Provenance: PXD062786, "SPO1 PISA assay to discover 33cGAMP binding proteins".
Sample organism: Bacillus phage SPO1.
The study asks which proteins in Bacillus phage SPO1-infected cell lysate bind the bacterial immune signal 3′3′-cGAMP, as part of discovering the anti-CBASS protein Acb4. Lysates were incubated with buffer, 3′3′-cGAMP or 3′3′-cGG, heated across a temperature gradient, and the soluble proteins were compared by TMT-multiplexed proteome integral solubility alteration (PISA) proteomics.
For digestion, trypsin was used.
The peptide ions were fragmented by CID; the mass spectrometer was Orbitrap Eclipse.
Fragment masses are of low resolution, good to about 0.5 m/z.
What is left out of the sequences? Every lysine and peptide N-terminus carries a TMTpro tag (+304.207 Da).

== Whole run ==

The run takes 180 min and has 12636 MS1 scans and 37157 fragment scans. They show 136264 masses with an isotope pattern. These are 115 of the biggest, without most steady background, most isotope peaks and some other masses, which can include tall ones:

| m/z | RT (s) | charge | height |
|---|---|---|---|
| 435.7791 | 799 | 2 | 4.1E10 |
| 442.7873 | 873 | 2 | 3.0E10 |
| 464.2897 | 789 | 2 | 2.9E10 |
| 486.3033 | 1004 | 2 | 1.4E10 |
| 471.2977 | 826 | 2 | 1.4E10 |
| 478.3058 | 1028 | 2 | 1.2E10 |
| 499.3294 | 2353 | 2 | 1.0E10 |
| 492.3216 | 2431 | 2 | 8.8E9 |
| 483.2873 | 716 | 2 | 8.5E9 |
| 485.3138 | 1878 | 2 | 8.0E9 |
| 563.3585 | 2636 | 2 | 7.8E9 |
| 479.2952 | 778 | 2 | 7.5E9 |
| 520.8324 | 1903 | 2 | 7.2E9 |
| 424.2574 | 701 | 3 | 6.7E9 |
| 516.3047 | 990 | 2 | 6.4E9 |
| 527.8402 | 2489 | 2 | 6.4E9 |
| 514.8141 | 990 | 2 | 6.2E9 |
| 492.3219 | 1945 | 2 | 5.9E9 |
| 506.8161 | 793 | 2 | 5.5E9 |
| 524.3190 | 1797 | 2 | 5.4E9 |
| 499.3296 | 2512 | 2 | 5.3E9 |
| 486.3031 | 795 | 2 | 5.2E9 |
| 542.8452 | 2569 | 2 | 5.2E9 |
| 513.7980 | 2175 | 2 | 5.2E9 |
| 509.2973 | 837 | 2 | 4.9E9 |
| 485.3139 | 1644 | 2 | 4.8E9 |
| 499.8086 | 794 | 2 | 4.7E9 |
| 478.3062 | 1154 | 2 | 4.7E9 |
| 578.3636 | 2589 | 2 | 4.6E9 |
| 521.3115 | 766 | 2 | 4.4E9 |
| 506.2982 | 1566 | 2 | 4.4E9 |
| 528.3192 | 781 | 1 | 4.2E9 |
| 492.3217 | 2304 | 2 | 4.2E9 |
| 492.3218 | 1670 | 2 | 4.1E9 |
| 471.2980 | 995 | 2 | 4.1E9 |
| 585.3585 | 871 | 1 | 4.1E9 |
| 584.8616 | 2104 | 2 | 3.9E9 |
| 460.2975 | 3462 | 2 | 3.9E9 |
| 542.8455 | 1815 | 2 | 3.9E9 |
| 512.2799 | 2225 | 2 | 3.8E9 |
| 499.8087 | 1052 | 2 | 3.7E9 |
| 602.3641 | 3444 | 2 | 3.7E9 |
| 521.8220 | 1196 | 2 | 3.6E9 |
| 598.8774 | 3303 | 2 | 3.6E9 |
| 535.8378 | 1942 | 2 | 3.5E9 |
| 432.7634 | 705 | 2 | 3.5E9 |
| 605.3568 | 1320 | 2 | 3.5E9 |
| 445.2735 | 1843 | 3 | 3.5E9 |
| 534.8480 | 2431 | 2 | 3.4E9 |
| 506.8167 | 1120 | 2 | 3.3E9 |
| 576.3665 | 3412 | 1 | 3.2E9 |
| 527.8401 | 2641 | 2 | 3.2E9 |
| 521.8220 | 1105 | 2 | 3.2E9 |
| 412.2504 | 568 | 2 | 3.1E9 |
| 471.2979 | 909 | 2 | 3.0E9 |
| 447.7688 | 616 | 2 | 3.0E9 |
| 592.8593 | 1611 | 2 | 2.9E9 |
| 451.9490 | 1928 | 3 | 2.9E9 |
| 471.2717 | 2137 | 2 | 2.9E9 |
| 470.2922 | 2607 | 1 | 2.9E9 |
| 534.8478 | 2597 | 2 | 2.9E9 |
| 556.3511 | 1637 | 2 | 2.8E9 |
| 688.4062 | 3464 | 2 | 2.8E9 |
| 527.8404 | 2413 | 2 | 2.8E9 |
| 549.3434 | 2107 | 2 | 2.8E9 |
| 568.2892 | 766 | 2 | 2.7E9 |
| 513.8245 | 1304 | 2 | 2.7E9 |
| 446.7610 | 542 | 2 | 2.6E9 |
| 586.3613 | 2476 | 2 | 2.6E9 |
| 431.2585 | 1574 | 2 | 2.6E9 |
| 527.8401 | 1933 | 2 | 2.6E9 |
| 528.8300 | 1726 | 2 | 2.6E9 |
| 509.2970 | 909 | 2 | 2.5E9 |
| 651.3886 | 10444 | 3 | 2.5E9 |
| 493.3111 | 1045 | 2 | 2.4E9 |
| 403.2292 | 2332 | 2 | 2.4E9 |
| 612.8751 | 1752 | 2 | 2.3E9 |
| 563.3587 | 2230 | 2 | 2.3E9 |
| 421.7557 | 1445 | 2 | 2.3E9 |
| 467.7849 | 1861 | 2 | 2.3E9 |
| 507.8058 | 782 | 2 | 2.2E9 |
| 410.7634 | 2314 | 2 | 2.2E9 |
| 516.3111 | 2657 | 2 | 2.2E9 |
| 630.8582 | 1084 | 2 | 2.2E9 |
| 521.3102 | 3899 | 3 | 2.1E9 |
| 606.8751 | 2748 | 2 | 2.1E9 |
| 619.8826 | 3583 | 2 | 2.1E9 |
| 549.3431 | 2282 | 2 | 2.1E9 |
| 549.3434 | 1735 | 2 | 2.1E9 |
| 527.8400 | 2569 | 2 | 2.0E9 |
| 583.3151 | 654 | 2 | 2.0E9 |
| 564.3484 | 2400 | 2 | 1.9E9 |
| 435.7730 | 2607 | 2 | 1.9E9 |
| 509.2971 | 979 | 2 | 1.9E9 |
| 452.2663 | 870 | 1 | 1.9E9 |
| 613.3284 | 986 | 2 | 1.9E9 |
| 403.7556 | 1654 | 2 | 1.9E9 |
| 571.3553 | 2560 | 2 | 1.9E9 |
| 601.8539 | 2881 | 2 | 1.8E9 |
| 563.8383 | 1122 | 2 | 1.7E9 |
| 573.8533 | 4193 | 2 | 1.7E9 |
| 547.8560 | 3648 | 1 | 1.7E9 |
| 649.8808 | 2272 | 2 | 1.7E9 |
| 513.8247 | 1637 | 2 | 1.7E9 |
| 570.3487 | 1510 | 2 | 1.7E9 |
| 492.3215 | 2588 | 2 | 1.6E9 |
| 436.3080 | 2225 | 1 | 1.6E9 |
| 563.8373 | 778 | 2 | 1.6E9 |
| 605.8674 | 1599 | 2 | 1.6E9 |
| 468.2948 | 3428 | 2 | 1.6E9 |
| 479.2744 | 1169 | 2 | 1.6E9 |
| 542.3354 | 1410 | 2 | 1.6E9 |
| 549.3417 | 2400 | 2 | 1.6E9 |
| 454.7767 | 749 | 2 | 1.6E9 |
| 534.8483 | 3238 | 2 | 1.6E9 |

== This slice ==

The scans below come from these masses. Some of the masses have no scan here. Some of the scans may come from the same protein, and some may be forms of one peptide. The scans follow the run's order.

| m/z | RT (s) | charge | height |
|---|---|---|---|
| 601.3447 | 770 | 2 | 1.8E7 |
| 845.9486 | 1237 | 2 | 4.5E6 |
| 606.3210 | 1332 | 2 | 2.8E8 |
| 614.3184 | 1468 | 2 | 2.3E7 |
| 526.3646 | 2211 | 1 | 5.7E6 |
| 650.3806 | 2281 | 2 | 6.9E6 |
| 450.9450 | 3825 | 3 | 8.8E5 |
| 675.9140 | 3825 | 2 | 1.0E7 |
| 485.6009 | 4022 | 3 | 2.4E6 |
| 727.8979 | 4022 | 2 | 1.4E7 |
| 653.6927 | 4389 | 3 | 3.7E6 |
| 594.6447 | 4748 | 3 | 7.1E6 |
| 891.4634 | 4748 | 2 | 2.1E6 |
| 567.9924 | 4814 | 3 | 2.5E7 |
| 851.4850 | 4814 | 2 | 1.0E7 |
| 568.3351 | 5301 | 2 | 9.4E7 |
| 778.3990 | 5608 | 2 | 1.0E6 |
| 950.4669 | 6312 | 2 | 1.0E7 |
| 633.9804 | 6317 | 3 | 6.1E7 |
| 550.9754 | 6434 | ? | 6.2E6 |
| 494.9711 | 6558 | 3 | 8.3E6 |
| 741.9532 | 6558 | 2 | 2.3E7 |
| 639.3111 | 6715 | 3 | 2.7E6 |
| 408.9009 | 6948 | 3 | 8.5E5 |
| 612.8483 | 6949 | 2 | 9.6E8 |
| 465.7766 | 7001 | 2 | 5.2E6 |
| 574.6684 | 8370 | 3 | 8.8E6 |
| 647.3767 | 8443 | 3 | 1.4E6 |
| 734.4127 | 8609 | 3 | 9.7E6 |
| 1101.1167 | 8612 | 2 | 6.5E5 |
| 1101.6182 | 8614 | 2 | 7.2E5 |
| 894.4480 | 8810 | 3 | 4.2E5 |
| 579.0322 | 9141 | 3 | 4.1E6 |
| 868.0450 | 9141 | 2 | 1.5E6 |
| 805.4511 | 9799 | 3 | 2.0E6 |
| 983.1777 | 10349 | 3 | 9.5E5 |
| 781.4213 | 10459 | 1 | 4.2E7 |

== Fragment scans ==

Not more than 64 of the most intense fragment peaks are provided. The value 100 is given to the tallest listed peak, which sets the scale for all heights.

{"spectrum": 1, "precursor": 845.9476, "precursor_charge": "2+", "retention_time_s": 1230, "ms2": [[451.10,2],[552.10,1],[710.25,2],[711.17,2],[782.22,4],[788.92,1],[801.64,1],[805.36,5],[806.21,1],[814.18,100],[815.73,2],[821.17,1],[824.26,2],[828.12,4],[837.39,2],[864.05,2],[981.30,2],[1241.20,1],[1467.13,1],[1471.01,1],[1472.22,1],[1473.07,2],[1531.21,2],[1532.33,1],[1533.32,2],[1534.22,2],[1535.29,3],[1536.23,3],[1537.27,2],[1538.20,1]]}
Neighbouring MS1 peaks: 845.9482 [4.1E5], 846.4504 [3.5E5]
Fragment matches:
710.25 → y4+
782.22 → b4+
981.30 → b6+
Peptide candidates:
- SM[+15.9949]NEAQGTTK: 90%

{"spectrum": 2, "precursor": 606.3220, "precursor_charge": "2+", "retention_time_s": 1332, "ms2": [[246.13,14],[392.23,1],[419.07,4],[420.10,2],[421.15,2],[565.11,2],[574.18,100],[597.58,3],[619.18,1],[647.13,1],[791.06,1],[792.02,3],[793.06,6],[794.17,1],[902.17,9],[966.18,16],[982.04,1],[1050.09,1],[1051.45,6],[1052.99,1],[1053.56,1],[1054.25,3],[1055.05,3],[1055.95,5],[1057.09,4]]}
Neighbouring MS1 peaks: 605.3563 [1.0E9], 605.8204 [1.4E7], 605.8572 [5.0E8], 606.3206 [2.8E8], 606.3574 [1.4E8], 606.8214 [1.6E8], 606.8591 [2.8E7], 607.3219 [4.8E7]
Fragment matches:
246.13 → y2+
966.18 → b7+
Peptide candidates:
- SVGVM[+15.9949]GDAR: 99%

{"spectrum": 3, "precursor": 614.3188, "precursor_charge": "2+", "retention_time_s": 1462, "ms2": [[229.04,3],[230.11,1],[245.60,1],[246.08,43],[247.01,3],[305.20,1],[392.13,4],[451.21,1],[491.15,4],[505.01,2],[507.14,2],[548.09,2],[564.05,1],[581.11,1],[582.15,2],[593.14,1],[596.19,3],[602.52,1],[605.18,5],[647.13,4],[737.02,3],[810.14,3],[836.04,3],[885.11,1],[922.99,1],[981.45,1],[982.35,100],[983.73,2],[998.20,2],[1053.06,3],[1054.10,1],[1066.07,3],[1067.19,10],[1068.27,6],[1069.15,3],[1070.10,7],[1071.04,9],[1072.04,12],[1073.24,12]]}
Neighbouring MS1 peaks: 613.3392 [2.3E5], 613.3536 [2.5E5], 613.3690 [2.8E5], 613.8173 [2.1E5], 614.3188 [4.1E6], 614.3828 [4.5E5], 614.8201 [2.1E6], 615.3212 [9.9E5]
Fragment matches:
246.08 → y2+
737.02 → y7+
836.04 → y8+
392.13 → b1+
491.15 → b2+
647.13 → b4+
810.14 → b5+
982.35 → b7+
229.04 → y2-NH3+
605.18 → p-H2O++
Peptide candidates:
- SVGVM[+31.9898]GDAR: 90%

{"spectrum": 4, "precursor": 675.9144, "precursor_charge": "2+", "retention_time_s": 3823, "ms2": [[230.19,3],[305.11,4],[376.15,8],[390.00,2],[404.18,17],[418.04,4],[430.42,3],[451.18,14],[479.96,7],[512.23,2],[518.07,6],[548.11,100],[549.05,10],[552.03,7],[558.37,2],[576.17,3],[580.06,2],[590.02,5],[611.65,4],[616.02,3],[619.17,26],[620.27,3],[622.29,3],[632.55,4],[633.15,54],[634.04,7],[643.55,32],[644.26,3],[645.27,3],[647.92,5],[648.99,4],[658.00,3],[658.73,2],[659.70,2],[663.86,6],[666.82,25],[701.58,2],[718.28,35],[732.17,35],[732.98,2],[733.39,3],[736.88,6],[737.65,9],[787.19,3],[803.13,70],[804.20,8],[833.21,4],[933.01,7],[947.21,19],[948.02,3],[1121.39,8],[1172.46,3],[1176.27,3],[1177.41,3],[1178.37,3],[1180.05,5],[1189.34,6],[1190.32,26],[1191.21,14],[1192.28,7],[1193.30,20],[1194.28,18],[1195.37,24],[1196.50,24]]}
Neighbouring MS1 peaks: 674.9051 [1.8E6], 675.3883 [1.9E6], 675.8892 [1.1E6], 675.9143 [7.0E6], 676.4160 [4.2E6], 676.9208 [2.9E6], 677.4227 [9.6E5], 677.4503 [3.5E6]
Fragment matches:
451.18 → y1+
548.11 → y2+
619.17 → y3+
718.28 → y4+
833.21 → y5+
947.21 → y6+
404.18 → b1+
518.07 → b2+
633.15 → b3+
732.17 → b4+
803.13 → b5+
616.02 → b3-NH3+
376.15 → a1+
666.82 → p-H2O++
549.05 → y2+ M+1
620.27 → y3+ M+1
634.04 → b3+ M+1
732.98 → b4+ M+1
804.20 → b5+ M+1
948.02 → y6+ M+1
Peptide candidates:
- VNDVAPK: 99%

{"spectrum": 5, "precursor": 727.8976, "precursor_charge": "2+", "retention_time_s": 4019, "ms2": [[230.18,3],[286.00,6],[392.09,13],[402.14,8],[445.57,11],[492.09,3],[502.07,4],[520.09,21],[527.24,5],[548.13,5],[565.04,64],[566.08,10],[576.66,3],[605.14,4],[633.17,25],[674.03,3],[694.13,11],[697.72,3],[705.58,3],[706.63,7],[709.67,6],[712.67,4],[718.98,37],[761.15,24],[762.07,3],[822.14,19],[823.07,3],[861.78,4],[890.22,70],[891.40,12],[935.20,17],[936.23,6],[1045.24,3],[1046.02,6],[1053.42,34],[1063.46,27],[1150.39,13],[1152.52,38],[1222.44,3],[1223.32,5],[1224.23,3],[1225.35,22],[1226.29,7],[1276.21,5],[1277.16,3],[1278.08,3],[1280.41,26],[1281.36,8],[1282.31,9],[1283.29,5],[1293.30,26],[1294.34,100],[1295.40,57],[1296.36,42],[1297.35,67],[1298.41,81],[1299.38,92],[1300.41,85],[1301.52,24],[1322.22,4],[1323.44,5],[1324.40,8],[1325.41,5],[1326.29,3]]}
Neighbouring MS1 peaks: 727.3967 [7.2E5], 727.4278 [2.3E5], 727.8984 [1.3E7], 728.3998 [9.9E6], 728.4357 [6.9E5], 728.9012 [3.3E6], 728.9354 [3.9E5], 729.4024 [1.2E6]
Fragment matches:
402.14 → y3+
565.04 → y4+
694.13 → y5+
822.14 → y6+
935.20 → y7+
1063.46 → y8+
392.09 → b1+
520.09 → b2+
633.17 → b3+
761.15 → b4+
890.22 → b5+
1053.42 → b6+
1152.52 → b7+
1280.41 → b8+
286.00 → y2-NH3+
548.13 → y4-NH3+
1045.24 → y8-H2O+
502.07 → b2-H2O+
492.09 → a2+
605.14 → a3+
718.98 → p-H2O++
566.08 → y4+ M+1
762.07 → b4+ M+1
823.07 → y6+ M+1
891.40 → b5+ M+1
936.23 → y7+ M+1
1281.36 → b8+ M+1
Peptide candidates:
- SQLQEYVQR: 99%

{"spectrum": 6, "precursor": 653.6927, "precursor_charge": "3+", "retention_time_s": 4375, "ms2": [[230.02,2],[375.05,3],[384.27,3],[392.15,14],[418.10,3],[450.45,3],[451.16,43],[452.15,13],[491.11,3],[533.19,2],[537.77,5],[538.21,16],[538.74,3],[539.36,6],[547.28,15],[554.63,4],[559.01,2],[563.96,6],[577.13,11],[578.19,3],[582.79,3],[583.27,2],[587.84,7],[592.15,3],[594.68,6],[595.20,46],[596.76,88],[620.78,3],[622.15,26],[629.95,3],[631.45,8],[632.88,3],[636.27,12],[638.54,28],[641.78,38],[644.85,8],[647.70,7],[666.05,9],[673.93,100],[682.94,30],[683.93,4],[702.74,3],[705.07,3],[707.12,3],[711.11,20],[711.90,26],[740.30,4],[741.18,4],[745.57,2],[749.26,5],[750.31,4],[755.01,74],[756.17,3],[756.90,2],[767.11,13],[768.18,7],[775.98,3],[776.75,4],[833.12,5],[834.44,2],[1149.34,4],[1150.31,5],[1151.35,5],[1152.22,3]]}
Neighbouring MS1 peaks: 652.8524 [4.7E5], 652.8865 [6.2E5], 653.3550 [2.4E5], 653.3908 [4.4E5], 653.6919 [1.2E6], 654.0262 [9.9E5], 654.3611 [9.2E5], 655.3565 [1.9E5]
Fragment matches:
451.16 → y1+
538.21 → y2+
595.20 → y3+
592.15 → y9++
392.15 → b1+
547.28 → b8++
596.76 → b9++
682.94 → b11++
711.11 → b12++
755.01 → b13++
577.13 → y3-H2O+
749.26 → y5-H2O+
673.93 → b11-H2O++
452.15 → y1+ M+1
Peptide candidates:
- SSPEAGPYVTAGSK: 99%

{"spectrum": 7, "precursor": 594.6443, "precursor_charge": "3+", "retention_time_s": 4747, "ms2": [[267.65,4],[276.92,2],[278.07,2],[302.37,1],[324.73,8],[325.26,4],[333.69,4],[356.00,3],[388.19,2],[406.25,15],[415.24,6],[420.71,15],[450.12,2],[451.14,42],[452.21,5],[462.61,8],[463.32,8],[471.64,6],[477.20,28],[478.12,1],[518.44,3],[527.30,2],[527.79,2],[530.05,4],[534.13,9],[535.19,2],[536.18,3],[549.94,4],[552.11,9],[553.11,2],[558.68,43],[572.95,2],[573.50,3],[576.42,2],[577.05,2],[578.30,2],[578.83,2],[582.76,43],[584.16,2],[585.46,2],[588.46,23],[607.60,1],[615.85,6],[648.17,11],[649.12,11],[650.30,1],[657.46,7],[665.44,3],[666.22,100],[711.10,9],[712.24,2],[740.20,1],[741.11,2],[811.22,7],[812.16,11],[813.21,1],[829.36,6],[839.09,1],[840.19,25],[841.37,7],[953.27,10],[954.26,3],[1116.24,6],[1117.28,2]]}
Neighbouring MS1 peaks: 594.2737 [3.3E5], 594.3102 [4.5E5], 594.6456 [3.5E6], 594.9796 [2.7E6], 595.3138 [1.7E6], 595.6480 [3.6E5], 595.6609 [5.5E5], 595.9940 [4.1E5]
Fragment matches:
451.14 → y1+
552.11 → y2+
666.22 → y3+
333.69 → y3++
829.36 → y4+
415.24 → y4++
471.64 → y5++
536.18 → y6++
711.10 → b3+
840.19 → b4+
420.71 → b4++
953.27 → b5+
477.20 → b5++
1116.24 → b6+
558.68 → b6++
615.85 → b7++
534.13 → y2-H2O+
648.17 → y3-H2O+
811.22 → y4-H2O+
406.25 → y4-H2O++
462.61 → y5-H2O++
812.16 → y4-NH3+ or a4+
588.46 → p-H2O+++
452.21 → y1+ M+1
535.19 → y2-H2O+ M+1
553.11 → y2+ M+1
712.24 → b3+ M+1
841.37 → b4+ M+1
954.26 → b5+ M+1
1117.28 → b6+ M+1
Peptide candidates:
- DYQELM[+31.9898]NTK: 90%
Source protein: Keratin, type II cytoskeletal 1 (KRT1, P04264, Homo sapiens) (or a close relative), a common contaminant

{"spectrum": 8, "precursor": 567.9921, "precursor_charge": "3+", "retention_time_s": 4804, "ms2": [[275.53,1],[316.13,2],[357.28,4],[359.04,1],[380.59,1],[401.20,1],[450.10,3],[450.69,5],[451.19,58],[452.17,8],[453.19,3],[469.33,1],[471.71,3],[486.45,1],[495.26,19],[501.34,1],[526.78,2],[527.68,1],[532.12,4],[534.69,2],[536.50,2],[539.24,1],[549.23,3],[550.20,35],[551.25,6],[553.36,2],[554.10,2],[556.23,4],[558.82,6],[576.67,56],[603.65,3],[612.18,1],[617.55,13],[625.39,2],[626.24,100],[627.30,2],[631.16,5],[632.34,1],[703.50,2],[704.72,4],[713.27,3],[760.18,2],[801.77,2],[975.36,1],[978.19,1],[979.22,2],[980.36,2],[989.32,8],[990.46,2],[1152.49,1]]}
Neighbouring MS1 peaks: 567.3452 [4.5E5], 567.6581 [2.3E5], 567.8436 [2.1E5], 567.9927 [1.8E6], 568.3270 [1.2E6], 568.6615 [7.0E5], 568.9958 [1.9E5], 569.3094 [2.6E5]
Fragment matches:
451.19 → y1+
550.20 → y2+
713.27 → y3+
357.28 → y3++
471.71 → y5++
631.16 → b3+
760.18 → b4+
989.32 → b6+
495.26 → b6++
576.67 → b7++
626.24 → b8++
617.55 → b8-H2O++ or b8-NH3++
452.17 → y1+ M+1
551.25 → y2+ M+1
632.34 → b3+ M+1
990.46 → b6+ M+1
Peptide candidates:
- QVVENDYVK: 99%

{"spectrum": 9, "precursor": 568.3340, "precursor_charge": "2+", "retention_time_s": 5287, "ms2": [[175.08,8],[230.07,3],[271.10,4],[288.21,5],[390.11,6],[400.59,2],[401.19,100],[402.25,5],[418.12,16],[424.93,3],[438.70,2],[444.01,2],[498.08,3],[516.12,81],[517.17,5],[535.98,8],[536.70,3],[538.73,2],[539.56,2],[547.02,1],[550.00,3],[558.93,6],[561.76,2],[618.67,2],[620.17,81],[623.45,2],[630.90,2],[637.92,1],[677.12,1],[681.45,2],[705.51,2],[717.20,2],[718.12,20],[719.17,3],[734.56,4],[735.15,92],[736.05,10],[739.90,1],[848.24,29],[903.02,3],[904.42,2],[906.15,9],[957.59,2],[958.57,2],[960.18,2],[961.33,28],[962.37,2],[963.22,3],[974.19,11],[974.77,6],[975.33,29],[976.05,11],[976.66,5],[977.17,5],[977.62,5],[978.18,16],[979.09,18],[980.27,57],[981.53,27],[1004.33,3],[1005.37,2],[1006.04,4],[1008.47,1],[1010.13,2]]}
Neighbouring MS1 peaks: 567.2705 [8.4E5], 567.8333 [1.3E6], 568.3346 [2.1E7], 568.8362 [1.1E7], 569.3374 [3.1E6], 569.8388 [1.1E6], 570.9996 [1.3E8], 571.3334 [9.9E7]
Fragment matches:
175.08 → y1+
288.21 → y2+
401.19 → y3+
516.12 → y4+
718.12 → y6+
418.12 → b1+
620.17 → b3+
735.15 → b4+
848.24 → b5+
961.33 → b6+
271.10 → y2-NH3+
498.08 → y4-H2O+
717.20 → b4-H2O+
390.11 → a1+
402.25 → y3+ M+1
517.17 → y4+ M+1
719.17 → y6+ M+1
736.05 → b4+ M+1
962.37 → b6+ M+1
Peptide candidates:
- ISDDIIR: 99%

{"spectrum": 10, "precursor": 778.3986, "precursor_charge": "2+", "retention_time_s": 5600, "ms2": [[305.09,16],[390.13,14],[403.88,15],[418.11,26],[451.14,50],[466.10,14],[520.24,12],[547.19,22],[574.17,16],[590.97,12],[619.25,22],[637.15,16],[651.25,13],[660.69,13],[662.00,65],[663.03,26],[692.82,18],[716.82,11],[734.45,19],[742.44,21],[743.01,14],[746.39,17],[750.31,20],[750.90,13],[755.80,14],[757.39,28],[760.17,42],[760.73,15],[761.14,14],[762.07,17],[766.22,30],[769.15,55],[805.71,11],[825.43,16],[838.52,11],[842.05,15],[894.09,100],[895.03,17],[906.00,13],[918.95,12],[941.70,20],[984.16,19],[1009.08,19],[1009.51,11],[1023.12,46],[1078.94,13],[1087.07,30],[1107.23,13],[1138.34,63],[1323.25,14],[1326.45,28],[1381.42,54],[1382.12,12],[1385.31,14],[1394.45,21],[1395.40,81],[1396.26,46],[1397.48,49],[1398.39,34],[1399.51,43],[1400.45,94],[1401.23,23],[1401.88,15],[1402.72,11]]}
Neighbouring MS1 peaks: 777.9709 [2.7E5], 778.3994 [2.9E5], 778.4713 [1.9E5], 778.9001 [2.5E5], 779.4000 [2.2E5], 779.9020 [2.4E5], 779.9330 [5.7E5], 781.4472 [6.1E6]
Fragment matches:
403.88 → y3+
894.09 → y7+
1009.08 → y8+
1138.34 → y9+
418.11 → b1+
547.19 → b2+
662.00 → b3+
825.43 → b4+
1023.12 → b6+
1381.42 → b9+
390.13 → a1+
769.15 → p-H2O++
663.03 → b3+ M+1
895.03 → y7+ M+1
Peptide candidates:
- IEDYVVENDR: 98%

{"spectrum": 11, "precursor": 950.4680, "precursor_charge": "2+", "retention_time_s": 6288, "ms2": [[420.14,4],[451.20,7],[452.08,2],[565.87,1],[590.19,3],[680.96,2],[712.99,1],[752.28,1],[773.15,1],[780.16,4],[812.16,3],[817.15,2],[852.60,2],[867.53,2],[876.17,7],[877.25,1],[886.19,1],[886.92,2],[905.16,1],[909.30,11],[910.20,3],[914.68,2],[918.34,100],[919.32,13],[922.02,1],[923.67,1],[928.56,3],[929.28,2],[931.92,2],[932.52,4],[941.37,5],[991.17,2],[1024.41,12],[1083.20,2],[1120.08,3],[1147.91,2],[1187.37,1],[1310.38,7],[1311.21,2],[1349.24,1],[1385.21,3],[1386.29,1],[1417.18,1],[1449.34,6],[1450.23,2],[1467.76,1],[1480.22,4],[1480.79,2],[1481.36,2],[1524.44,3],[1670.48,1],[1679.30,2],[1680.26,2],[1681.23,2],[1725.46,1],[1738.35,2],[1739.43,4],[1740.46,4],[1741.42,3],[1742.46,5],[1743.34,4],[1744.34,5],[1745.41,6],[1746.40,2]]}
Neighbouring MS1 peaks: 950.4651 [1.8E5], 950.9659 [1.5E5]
Fragment matches:
451.20 → y1+
876.17 → y4+
991.17 → y5+
420.14 → b1+
780.16 → b4+
909.30 → b5+
1024.41 → b6+
1449.34 → b9+
941.37 → p-H2O++
452.08 → y1+ M+1
877.25 → y4+ M+1
910.20 → b5+ M+1
1450.23 → b9+ M+1
Peptide candidates:
- DFNVEDYM[+15.9949]DK: 99%

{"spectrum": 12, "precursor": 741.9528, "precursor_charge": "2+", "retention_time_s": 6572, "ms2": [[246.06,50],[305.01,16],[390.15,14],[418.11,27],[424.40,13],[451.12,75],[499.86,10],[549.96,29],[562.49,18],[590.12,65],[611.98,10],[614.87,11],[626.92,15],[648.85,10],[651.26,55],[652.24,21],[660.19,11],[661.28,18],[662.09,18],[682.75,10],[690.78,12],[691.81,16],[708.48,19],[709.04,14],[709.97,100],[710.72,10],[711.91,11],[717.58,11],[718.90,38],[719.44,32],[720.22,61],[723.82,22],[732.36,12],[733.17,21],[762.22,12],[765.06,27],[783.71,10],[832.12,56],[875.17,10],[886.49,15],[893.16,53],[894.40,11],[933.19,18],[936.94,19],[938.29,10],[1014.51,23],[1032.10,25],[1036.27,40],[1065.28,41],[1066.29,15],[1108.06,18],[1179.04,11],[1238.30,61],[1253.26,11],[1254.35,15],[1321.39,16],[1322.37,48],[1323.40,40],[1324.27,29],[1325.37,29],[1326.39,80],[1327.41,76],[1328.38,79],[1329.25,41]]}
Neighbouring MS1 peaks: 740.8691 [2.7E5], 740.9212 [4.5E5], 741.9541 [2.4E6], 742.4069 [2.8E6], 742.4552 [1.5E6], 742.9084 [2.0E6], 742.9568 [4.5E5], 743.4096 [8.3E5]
Fragment matches:
451.12 → y1+
549.96 → y2+
651.26 → y3+
893.16 → y5+
1065.28 → y7+
418.11 → b1+
590.12 → b3+
718.90 → b4+
832.12 → b5+
933.19 → b6+
1032.10 → b7+
875.17 → y5-H2O+
390.15 → a1+
652.24 → y3+ M+1
1066.29 → y7+ M+1
Peptide candidates:
- IGDEITVK: 95%

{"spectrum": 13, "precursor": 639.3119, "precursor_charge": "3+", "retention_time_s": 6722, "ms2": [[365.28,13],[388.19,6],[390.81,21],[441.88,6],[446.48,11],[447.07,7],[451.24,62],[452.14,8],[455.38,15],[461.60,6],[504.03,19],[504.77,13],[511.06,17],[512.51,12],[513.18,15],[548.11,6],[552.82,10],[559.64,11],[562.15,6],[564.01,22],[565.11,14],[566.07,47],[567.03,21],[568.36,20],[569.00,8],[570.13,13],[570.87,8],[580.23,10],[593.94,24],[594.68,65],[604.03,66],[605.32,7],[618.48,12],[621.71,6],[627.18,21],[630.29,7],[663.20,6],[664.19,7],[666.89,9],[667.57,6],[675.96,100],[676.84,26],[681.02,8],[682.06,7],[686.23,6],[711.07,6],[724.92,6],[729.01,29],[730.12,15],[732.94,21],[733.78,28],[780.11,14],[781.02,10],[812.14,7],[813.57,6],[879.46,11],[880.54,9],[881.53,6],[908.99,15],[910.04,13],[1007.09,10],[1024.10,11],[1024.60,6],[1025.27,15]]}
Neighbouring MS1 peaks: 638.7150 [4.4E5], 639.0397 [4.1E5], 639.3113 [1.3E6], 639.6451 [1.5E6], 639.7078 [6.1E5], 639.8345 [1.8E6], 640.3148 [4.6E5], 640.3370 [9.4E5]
Against scan 11, the neutral mass is about 15.99 Da heavier. Recurring here: that scan's b4+, b6+ and y1+. Shifted by that mass: that scan's y5+ to 1007.09.
Fragment matches:
451.24 → y1+
566.07 → y2+
729.01 → y3+
1007.09 → y5+
568.36 → y6++
618.48 → y7++
681.02 → b3+
780.11 → b4+
455.38 → b5++
1024.10 → b6+
512.51 → b6++
594.68 → b7++
675.96 → b8++
548.11 → y2-H2O+
711.07 → y3-H2O+
663.20 → b3-H2O+
452.14 → y1+ M+1
730.12 → y3+ M+1
Peptide candidates:
- DFNVEDYM[+31.9898]DK: 90%

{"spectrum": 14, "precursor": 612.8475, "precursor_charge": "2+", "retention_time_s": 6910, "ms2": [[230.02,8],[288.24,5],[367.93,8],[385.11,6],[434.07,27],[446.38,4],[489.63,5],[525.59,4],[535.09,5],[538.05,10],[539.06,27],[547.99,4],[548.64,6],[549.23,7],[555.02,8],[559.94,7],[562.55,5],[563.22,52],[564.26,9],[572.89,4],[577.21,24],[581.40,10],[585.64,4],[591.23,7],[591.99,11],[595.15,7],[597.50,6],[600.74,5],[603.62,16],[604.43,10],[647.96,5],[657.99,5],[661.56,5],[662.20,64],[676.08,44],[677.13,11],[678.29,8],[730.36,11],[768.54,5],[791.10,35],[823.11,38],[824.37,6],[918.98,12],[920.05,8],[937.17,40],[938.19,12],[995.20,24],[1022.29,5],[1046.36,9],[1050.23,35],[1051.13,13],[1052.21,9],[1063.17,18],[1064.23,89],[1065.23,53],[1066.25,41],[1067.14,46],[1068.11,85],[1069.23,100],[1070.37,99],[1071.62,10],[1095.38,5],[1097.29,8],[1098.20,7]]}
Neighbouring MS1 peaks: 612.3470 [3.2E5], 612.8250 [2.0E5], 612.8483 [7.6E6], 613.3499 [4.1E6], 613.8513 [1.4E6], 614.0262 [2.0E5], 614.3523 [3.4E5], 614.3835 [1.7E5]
Fragment matches:
662.20 → y5+
791.10 → y6+
434.07 → b1+
563.22 → b2+
676.08 → b3+
823.11 → b4+
937.17 → b5+
1050.23 → b6+
657.99 → b3-H2O+
535.09 → a2+
647.96 → a3+
1022.29 → a6+
603.62 → p-H2O++
564.26 → b2+ M+1
677.13 → b3+ M+1
938.19 → b5+ M+1
1051.13 → b6+ M+1
Peptide candidates:
- EELFNLR: 98%

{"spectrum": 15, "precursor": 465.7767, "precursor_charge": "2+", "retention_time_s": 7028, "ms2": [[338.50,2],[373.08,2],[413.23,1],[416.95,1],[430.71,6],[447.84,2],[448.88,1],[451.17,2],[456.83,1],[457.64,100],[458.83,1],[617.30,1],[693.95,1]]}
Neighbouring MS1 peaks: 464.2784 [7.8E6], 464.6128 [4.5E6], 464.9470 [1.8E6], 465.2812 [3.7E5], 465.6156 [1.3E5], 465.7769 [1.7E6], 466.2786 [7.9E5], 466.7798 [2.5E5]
Fragment matches: no ion series assigned
Peptide candidates: unidentified

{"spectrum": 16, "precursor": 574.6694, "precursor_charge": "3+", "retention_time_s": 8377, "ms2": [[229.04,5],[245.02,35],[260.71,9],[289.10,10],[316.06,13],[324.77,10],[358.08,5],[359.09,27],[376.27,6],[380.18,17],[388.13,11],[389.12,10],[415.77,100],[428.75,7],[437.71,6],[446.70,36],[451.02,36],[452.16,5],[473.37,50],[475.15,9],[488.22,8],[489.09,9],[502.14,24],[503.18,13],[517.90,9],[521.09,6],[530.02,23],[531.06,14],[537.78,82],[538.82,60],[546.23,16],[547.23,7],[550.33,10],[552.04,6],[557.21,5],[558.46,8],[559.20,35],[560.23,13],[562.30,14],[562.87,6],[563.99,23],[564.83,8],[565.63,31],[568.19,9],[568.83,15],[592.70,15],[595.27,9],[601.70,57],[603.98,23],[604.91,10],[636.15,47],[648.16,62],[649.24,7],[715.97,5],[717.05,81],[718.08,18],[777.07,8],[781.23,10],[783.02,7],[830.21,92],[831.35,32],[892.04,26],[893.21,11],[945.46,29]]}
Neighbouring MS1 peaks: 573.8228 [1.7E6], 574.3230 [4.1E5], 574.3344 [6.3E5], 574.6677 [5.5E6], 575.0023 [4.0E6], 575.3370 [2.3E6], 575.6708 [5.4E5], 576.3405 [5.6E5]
Fragment matches: no ion series assigned
Peptide candidates: unknown

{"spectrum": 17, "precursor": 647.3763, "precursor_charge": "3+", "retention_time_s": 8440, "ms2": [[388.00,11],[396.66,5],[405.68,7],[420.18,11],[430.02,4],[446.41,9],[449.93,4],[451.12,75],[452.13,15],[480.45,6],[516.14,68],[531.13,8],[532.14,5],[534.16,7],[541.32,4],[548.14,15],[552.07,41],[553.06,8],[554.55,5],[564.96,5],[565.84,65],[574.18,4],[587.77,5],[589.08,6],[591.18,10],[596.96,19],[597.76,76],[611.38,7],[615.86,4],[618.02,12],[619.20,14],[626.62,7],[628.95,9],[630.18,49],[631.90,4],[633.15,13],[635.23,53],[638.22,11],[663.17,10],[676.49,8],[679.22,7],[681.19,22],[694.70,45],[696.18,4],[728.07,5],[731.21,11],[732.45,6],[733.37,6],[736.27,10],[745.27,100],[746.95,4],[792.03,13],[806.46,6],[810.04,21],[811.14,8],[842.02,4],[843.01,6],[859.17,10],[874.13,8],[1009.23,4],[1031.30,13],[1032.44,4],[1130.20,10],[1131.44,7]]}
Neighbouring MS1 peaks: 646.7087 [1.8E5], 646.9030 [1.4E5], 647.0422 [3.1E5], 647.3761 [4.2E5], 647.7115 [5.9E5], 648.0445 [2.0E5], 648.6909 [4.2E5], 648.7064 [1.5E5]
Fragment matches:
451.12 → y1+
552.07 → y2+
681.19 → y3+
810.04 → y4+
531.13 → b2+
618.02 → b3+
731.21 → b4+
859.17 → b5+
1031.30 → b7+
516.14 → b7++
565.84 → b8++
630.18 → b9++
694.70 → b10++
745.27 → b11++
534.16 → y2-H2O+
663.17 → y3-H2O+
736.27 → b11-H2O++
452.13 → y1+ M+1
553.06 → y2+ M+1
811.14 → y4+ M+1
1032.44 → b7+ M+1
Peptide candidates:
- LLSIQGDVEETK: 99%

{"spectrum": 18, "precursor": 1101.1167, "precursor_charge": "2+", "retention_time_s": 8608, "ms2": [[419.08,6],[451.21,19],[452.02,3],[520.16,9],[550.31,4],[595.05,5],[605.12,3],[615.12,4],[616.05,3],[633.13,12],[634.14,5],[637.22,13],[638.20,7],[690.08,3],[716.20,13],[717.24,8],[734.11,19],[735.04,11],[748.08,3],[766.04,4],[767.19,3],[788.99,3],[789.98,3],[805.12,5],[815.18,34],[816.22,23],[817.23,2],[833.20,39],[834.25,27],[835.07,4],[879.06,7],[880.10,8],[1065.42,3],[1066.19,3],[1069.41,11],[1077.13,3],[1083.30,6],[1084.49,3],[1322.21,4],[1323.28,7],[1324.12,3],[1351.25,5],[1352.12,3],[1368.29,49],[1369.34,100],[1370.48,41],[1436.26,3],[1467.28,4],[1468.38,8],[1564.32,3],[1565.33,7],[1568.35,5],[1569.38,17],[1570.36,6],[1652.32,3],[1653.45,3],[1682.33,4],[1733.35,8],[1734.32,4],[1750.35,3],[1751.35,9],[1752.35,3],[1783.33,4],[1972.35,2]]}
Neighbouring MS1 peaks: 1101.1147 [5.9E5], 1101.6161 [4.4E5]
Fragment matches:
451.21 → y1+
550.31 → y2+
637.22 → y3+
766.04 → y4+
1368.29 → y9+
419.08 → b1+
520.16 → b2+
633.13 → b3+
734.11 → b4+
833.20 → b5+
748.08 → y4-H2O+
615.12 → b3-H2O+
716.20 → b4-H2O+
815.18 → b5-H2O+
605.12 → a3+
1065.42 → a7+
452.02 → y1+ M+1
634.14 → b3+ M+1
638.20 → y3+ M+1
735.04 → b4+ M+1
767.19 → y4+ M+1
Peptide candidates:
- NTITVPYNDLESVK: 99%

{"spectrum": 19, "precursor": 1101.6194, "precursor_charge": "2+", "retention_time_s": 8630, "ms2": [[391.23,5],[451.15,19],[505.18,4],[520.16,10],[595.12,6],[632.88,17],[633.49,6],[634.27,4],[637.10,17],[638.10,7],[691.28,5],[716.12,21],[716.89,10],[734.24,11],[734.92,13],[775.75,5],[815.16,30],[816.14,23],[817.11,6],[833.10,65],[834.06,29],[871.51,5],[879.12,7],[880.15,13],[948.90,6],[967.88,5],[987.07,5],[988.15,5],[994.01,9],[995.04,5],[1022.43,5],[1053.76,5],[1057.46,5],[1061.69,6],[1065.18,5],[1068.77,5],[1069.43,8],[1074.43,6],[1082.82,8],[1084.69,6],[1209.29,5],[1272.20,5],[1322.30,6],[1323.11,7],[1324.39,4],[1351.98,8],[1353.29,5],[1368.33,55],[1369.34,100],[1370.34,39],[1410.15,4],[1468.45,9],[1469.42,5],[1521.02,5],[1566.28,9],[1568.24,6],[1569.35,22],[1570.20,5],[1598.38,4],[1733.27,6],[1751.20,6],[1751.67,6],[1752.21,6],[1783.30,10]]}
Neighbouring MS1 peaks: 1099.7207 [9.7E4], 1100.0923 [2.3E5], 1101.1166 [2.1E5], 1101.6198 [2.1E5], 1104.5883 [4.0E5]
Fragment matches:
451.15 → y1+
637.10 → y3+
1368.33 → y9+
520.16 → b2+
734.24 → b4+
833.10 → b5+
716.12 → b4-H2O+
815.16 → b5-H2O+
391.23 → a1+
638.10 → y3+ M+1
834.06 → b5+ M+1
Peptide candidates:
- NTITVPYNDLESVK via the M+1 peak: 98%

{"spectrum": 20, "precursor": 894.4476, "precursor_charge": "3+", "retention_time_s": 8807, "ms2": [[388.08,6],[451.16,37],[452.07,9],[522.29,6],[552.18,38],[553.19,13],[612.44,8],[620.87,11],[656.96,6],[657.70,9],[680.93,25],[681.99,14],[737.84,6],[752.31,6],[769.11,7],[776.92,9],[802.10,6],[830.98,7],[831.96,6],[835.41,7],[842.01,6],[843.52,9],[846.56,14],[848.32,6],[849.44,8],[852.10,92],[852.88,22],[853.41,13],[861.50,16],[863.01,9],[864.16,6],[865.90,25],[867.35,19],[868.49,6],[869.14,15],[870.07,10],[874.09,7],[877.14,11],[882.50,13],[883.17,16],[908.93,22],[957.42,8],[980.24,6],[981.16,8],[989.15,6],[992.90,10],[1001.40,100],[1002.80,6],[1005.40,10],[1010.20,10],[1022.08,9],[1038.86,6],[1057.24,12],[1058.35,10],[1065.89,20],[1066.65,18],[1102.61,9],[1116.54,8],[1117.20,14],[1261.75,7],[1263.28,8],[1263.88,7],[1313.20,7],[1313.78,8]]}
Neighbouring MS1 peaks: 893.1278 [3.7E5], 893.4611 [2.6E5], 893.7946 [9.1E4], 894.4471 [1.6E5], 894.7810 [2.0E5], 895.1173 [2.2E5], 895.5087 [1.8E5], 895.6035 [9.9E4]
Fragment matches:
451.16 → y1+
552.18 → y2+
752.31 → y4+
620.87 → y8++
657.70 → b8++
852.10 → b11++
1001.40 → b14++
1065.89 → b15++
848.32 → y5-H2O+
452.07 → y1+ M+1
553.19 → y2+ M+1
Peptide candidates:
- AEWSDEQYQNFINAETK: 90%

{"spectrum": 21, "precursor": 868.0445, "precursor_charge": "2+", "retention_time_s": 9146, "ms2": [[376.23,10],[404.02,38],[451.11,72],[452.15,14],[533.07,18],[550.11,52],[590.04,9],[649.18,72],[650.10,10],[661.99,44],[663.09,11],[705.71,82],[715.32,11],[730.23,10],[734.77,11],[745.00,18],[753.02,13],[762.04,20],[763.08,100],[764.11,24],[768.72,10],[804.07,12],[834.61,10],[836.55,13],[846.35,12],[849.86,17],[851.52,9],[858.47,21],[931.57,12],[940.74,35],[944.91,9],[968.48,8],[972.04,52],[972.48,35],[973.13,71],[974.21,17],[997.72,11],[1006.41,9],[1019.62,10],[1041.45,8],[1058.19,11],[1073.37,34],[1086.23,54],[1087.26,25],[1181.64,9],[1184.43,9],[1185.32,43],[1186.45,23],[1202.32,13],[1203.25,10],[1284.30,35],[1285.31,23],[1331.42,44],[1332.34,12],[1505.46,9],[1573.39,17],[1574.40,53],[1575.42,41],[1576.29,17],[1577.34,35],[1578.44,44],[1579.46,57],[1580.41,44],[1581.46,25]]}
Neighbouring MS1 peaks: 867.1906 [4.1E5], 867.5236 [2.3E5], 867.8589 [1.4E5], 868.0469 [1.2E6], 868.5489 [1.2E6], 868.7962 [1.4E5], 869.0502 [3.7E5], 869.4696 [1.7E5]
Fragment matches:
451.11 → y1+
550.11 → y2+
649.18 → y3+
972.48 → y6+
1073.37 → y7+
1202.32 → y8+
1331.42 → y9+
404.02 → b1+
533.07 → b2+
661.99 → b3+
763.08 → b4+
973.13 → b6+
1086.23 → b7+
1185.32 → b8+
1284.30 → b9+
1184.43 → y8-H2O+
745.00 → b4-H2O+
452.15 → y1+ M+1
650.10 → y3+ M+1
663.09 → b3+ M+1
764.11 → b4+ M+1
974.21 → b6+ M+1
1087.26 → b7+ M+1
1186.45 → b8+ M+1
1203.25 → y8+ M+1
1285.31 → b9+ M+1
1332.34 → y9+ M+1
Peptide candidates:
- VEETPLIVVK: 99%

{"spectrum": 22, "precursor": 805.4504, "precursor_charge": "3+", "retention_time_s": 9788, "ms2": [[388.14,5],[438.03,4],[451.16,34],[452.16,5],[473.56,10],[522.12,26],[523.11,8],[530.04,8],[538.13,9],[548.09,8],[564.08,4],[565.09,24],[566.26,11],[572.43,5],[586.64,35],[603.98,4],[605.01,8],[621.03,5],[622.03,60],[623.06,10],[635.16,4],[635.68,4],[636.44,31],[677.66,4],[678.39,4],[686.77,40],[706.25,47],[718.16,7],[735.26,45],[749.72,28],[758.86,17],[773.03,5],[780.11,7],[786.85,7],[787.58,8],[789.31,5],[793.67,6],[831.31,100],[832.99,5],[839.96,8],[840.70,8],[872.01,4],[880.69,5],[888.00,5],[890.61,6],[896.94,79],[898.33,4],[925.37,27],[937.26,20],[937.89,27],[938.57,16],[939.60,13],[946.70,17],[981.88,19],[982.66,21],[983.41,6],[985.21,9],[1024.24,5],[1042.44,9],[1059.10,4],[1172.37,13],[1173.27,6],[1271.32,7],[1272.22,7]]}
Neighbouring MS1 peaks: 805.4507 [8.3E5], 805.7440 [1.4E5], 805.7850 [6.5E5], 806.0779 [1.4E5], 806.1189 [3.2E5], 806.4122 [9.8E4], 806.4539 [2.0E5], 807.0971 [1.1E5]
Fragment matches:
451.16 → y1+
565.09 → y2+
735.26 → y4+
898.33 → y5+
985.21 → y6+
1042.44 → y7+
473.56 → b7++
530.04 → b8++
1172.37 → b9+
586.64 → b9++
1271.32 → b10+
636.44 → b10++
686.77 → b11++
758.86 → b13++
896.94 → b15++
925.37 → b16++
982.66 → b17++
548.09 → y2-NH3+
706.25 → b12-H2O++
749.72 → b13-H2O++
831.31 → b14-H2O++
622.03 → y3+ or y9++
452.16 → y1+ M+1
566.26 → y2+ M+1
1173.27 → b9+ M+1
1272.22 → b10+ M+1
Peptide candidates:
- TAGPDEALIVTGSYLGNK: 99%

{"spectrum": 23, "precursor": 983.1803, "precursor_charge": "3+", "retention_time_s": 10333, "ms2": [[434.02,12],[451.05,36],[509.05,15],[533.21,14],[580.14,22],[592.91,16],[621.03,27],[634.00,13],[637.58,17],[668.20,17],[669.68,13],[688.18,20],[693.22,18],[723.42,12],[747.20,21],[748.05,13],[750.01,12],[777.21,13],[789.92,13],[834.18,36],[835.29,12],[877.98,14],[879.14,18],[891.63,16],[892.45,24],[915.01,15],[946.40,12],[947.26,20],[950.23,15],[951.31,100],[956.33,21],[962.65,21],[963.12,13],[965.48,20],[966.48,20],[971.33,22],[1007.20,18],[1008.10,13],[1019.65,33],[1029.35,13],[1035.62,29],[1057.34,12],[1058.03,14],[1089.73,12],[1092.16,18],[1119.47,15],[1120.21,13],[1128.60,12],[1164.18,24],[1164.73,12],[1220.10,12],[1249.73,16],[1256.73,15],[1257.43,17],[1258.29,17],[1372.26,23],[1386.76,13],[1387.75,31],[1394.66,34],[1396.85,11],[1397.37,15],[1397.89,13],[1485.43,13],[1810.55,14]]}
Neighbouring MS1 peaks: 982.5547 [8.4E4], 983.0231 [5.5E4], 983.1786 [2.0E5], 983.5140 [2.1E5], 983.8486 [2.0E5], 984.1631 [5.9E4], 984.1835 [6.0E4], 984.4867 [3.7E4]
Fragment matches:
621.03 → y5+
750.01 → y6+
877.98 → y7+
1007.20 → y8+
1120.21 → y9+
879.14 → y15++
965.48 → y17++
1057.34 → y19++
434.02 → b1+
533.21 → b2+
634.00 → b3+
747.20 → b4+
834.18 → b5+
971.33 → b16++
1035.62 → b17++
1164.18 → b19++
723.42 → b12-H2O++
1257.43 → y10+ or y23++
748.05 → b4+ M+1
835.29 → b5+ M+1
1008.10 → y8+ M+1
Peptide candidates:
- EVTLSPSATTTALNHLEQEGFIER: 99%

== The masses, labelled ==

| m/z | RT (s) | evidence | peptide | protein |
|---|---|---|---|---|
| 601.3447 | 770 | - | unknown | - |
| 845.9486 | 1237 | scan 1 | SM[+15.9949]NEAQGTTK | - |
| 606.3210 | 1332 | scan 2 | SVGVM[+15.9949]GDAR | - |
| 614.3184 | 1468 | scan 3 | SVGVM[+31.9898]GDAR | - |
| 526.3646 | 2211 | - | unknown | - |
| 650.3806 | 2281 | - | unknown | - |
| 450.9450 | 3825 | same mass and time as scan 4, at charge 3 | VNDVAPK | - |
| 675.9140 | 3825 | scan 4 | VNDVAPK | - |
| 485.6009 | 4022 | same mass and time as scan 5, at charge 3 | SQLQEYVQR | - |
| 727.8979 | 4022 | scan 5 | SQLQEYVQR | - |
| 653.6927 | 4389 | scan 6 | SSPEAGPYVTAGSK | - |
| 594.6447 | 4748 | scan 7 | DYQELM[+31.9898]NTK | KRT1 of Homo sapiens (or a close relative), a contaminant |
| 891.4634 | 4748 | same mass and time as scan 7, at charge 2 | DYQELM[+31.9898]NTK | KRT1 of Homo sapiens (or a close relative), a contaminant |
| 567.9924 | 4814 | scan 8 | QVVENDYVK | - |
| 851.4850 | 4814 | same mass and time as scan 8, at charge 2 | QVVENDYVK | - |
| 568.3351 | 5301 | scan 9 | ISDDIIR | - |
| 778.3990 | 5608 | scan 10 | IEDYVVENDR | - |
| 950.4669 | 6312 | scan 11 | DFNVEDYM[+15.9949]DK | - |
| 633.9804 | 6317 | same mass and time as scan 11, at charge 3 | DFNVEDYM[+15.9949]DK | - |
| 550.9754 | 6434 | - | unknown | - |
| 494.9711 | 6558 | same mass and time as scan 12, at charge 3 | IGDEITVK | - |
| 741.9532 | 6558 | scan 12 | IGDEITVK | - |
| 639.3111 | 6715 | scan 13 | DFNVEDYM[+31.9898]DK | - |
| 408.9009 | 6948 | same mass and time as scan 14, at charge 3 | EELFNLR | - |
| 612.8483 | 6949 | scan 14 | EELFNLR | - |
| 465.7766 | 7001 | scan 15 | unknown | - |
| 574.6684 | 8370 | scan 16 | unknown | - |
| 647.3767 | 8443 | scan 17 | LLSIQGDVEETK | - |
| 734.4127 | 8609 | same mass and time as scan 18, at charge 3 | NTITVPYNDLESVK | - |
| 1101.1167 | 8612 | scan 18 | NTITVPYNDLESVK | - |
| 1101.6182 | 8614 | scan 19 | NTITVPYNDLESVK via the M+1 peak | - |
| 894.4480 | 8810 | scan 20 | AEWSDEQYQNFINAETK | - |
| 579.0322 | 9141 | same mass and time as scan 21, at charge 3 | VEETPLIVVK | - |
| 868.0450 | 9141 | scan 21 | VEETPLIVVK | - |
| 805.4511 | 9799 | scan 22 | TAGPDEALIVTGSYLGNK | - |
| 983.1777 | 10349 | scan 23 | EVTLSPSATTTALNHLEQEGFIER | - |
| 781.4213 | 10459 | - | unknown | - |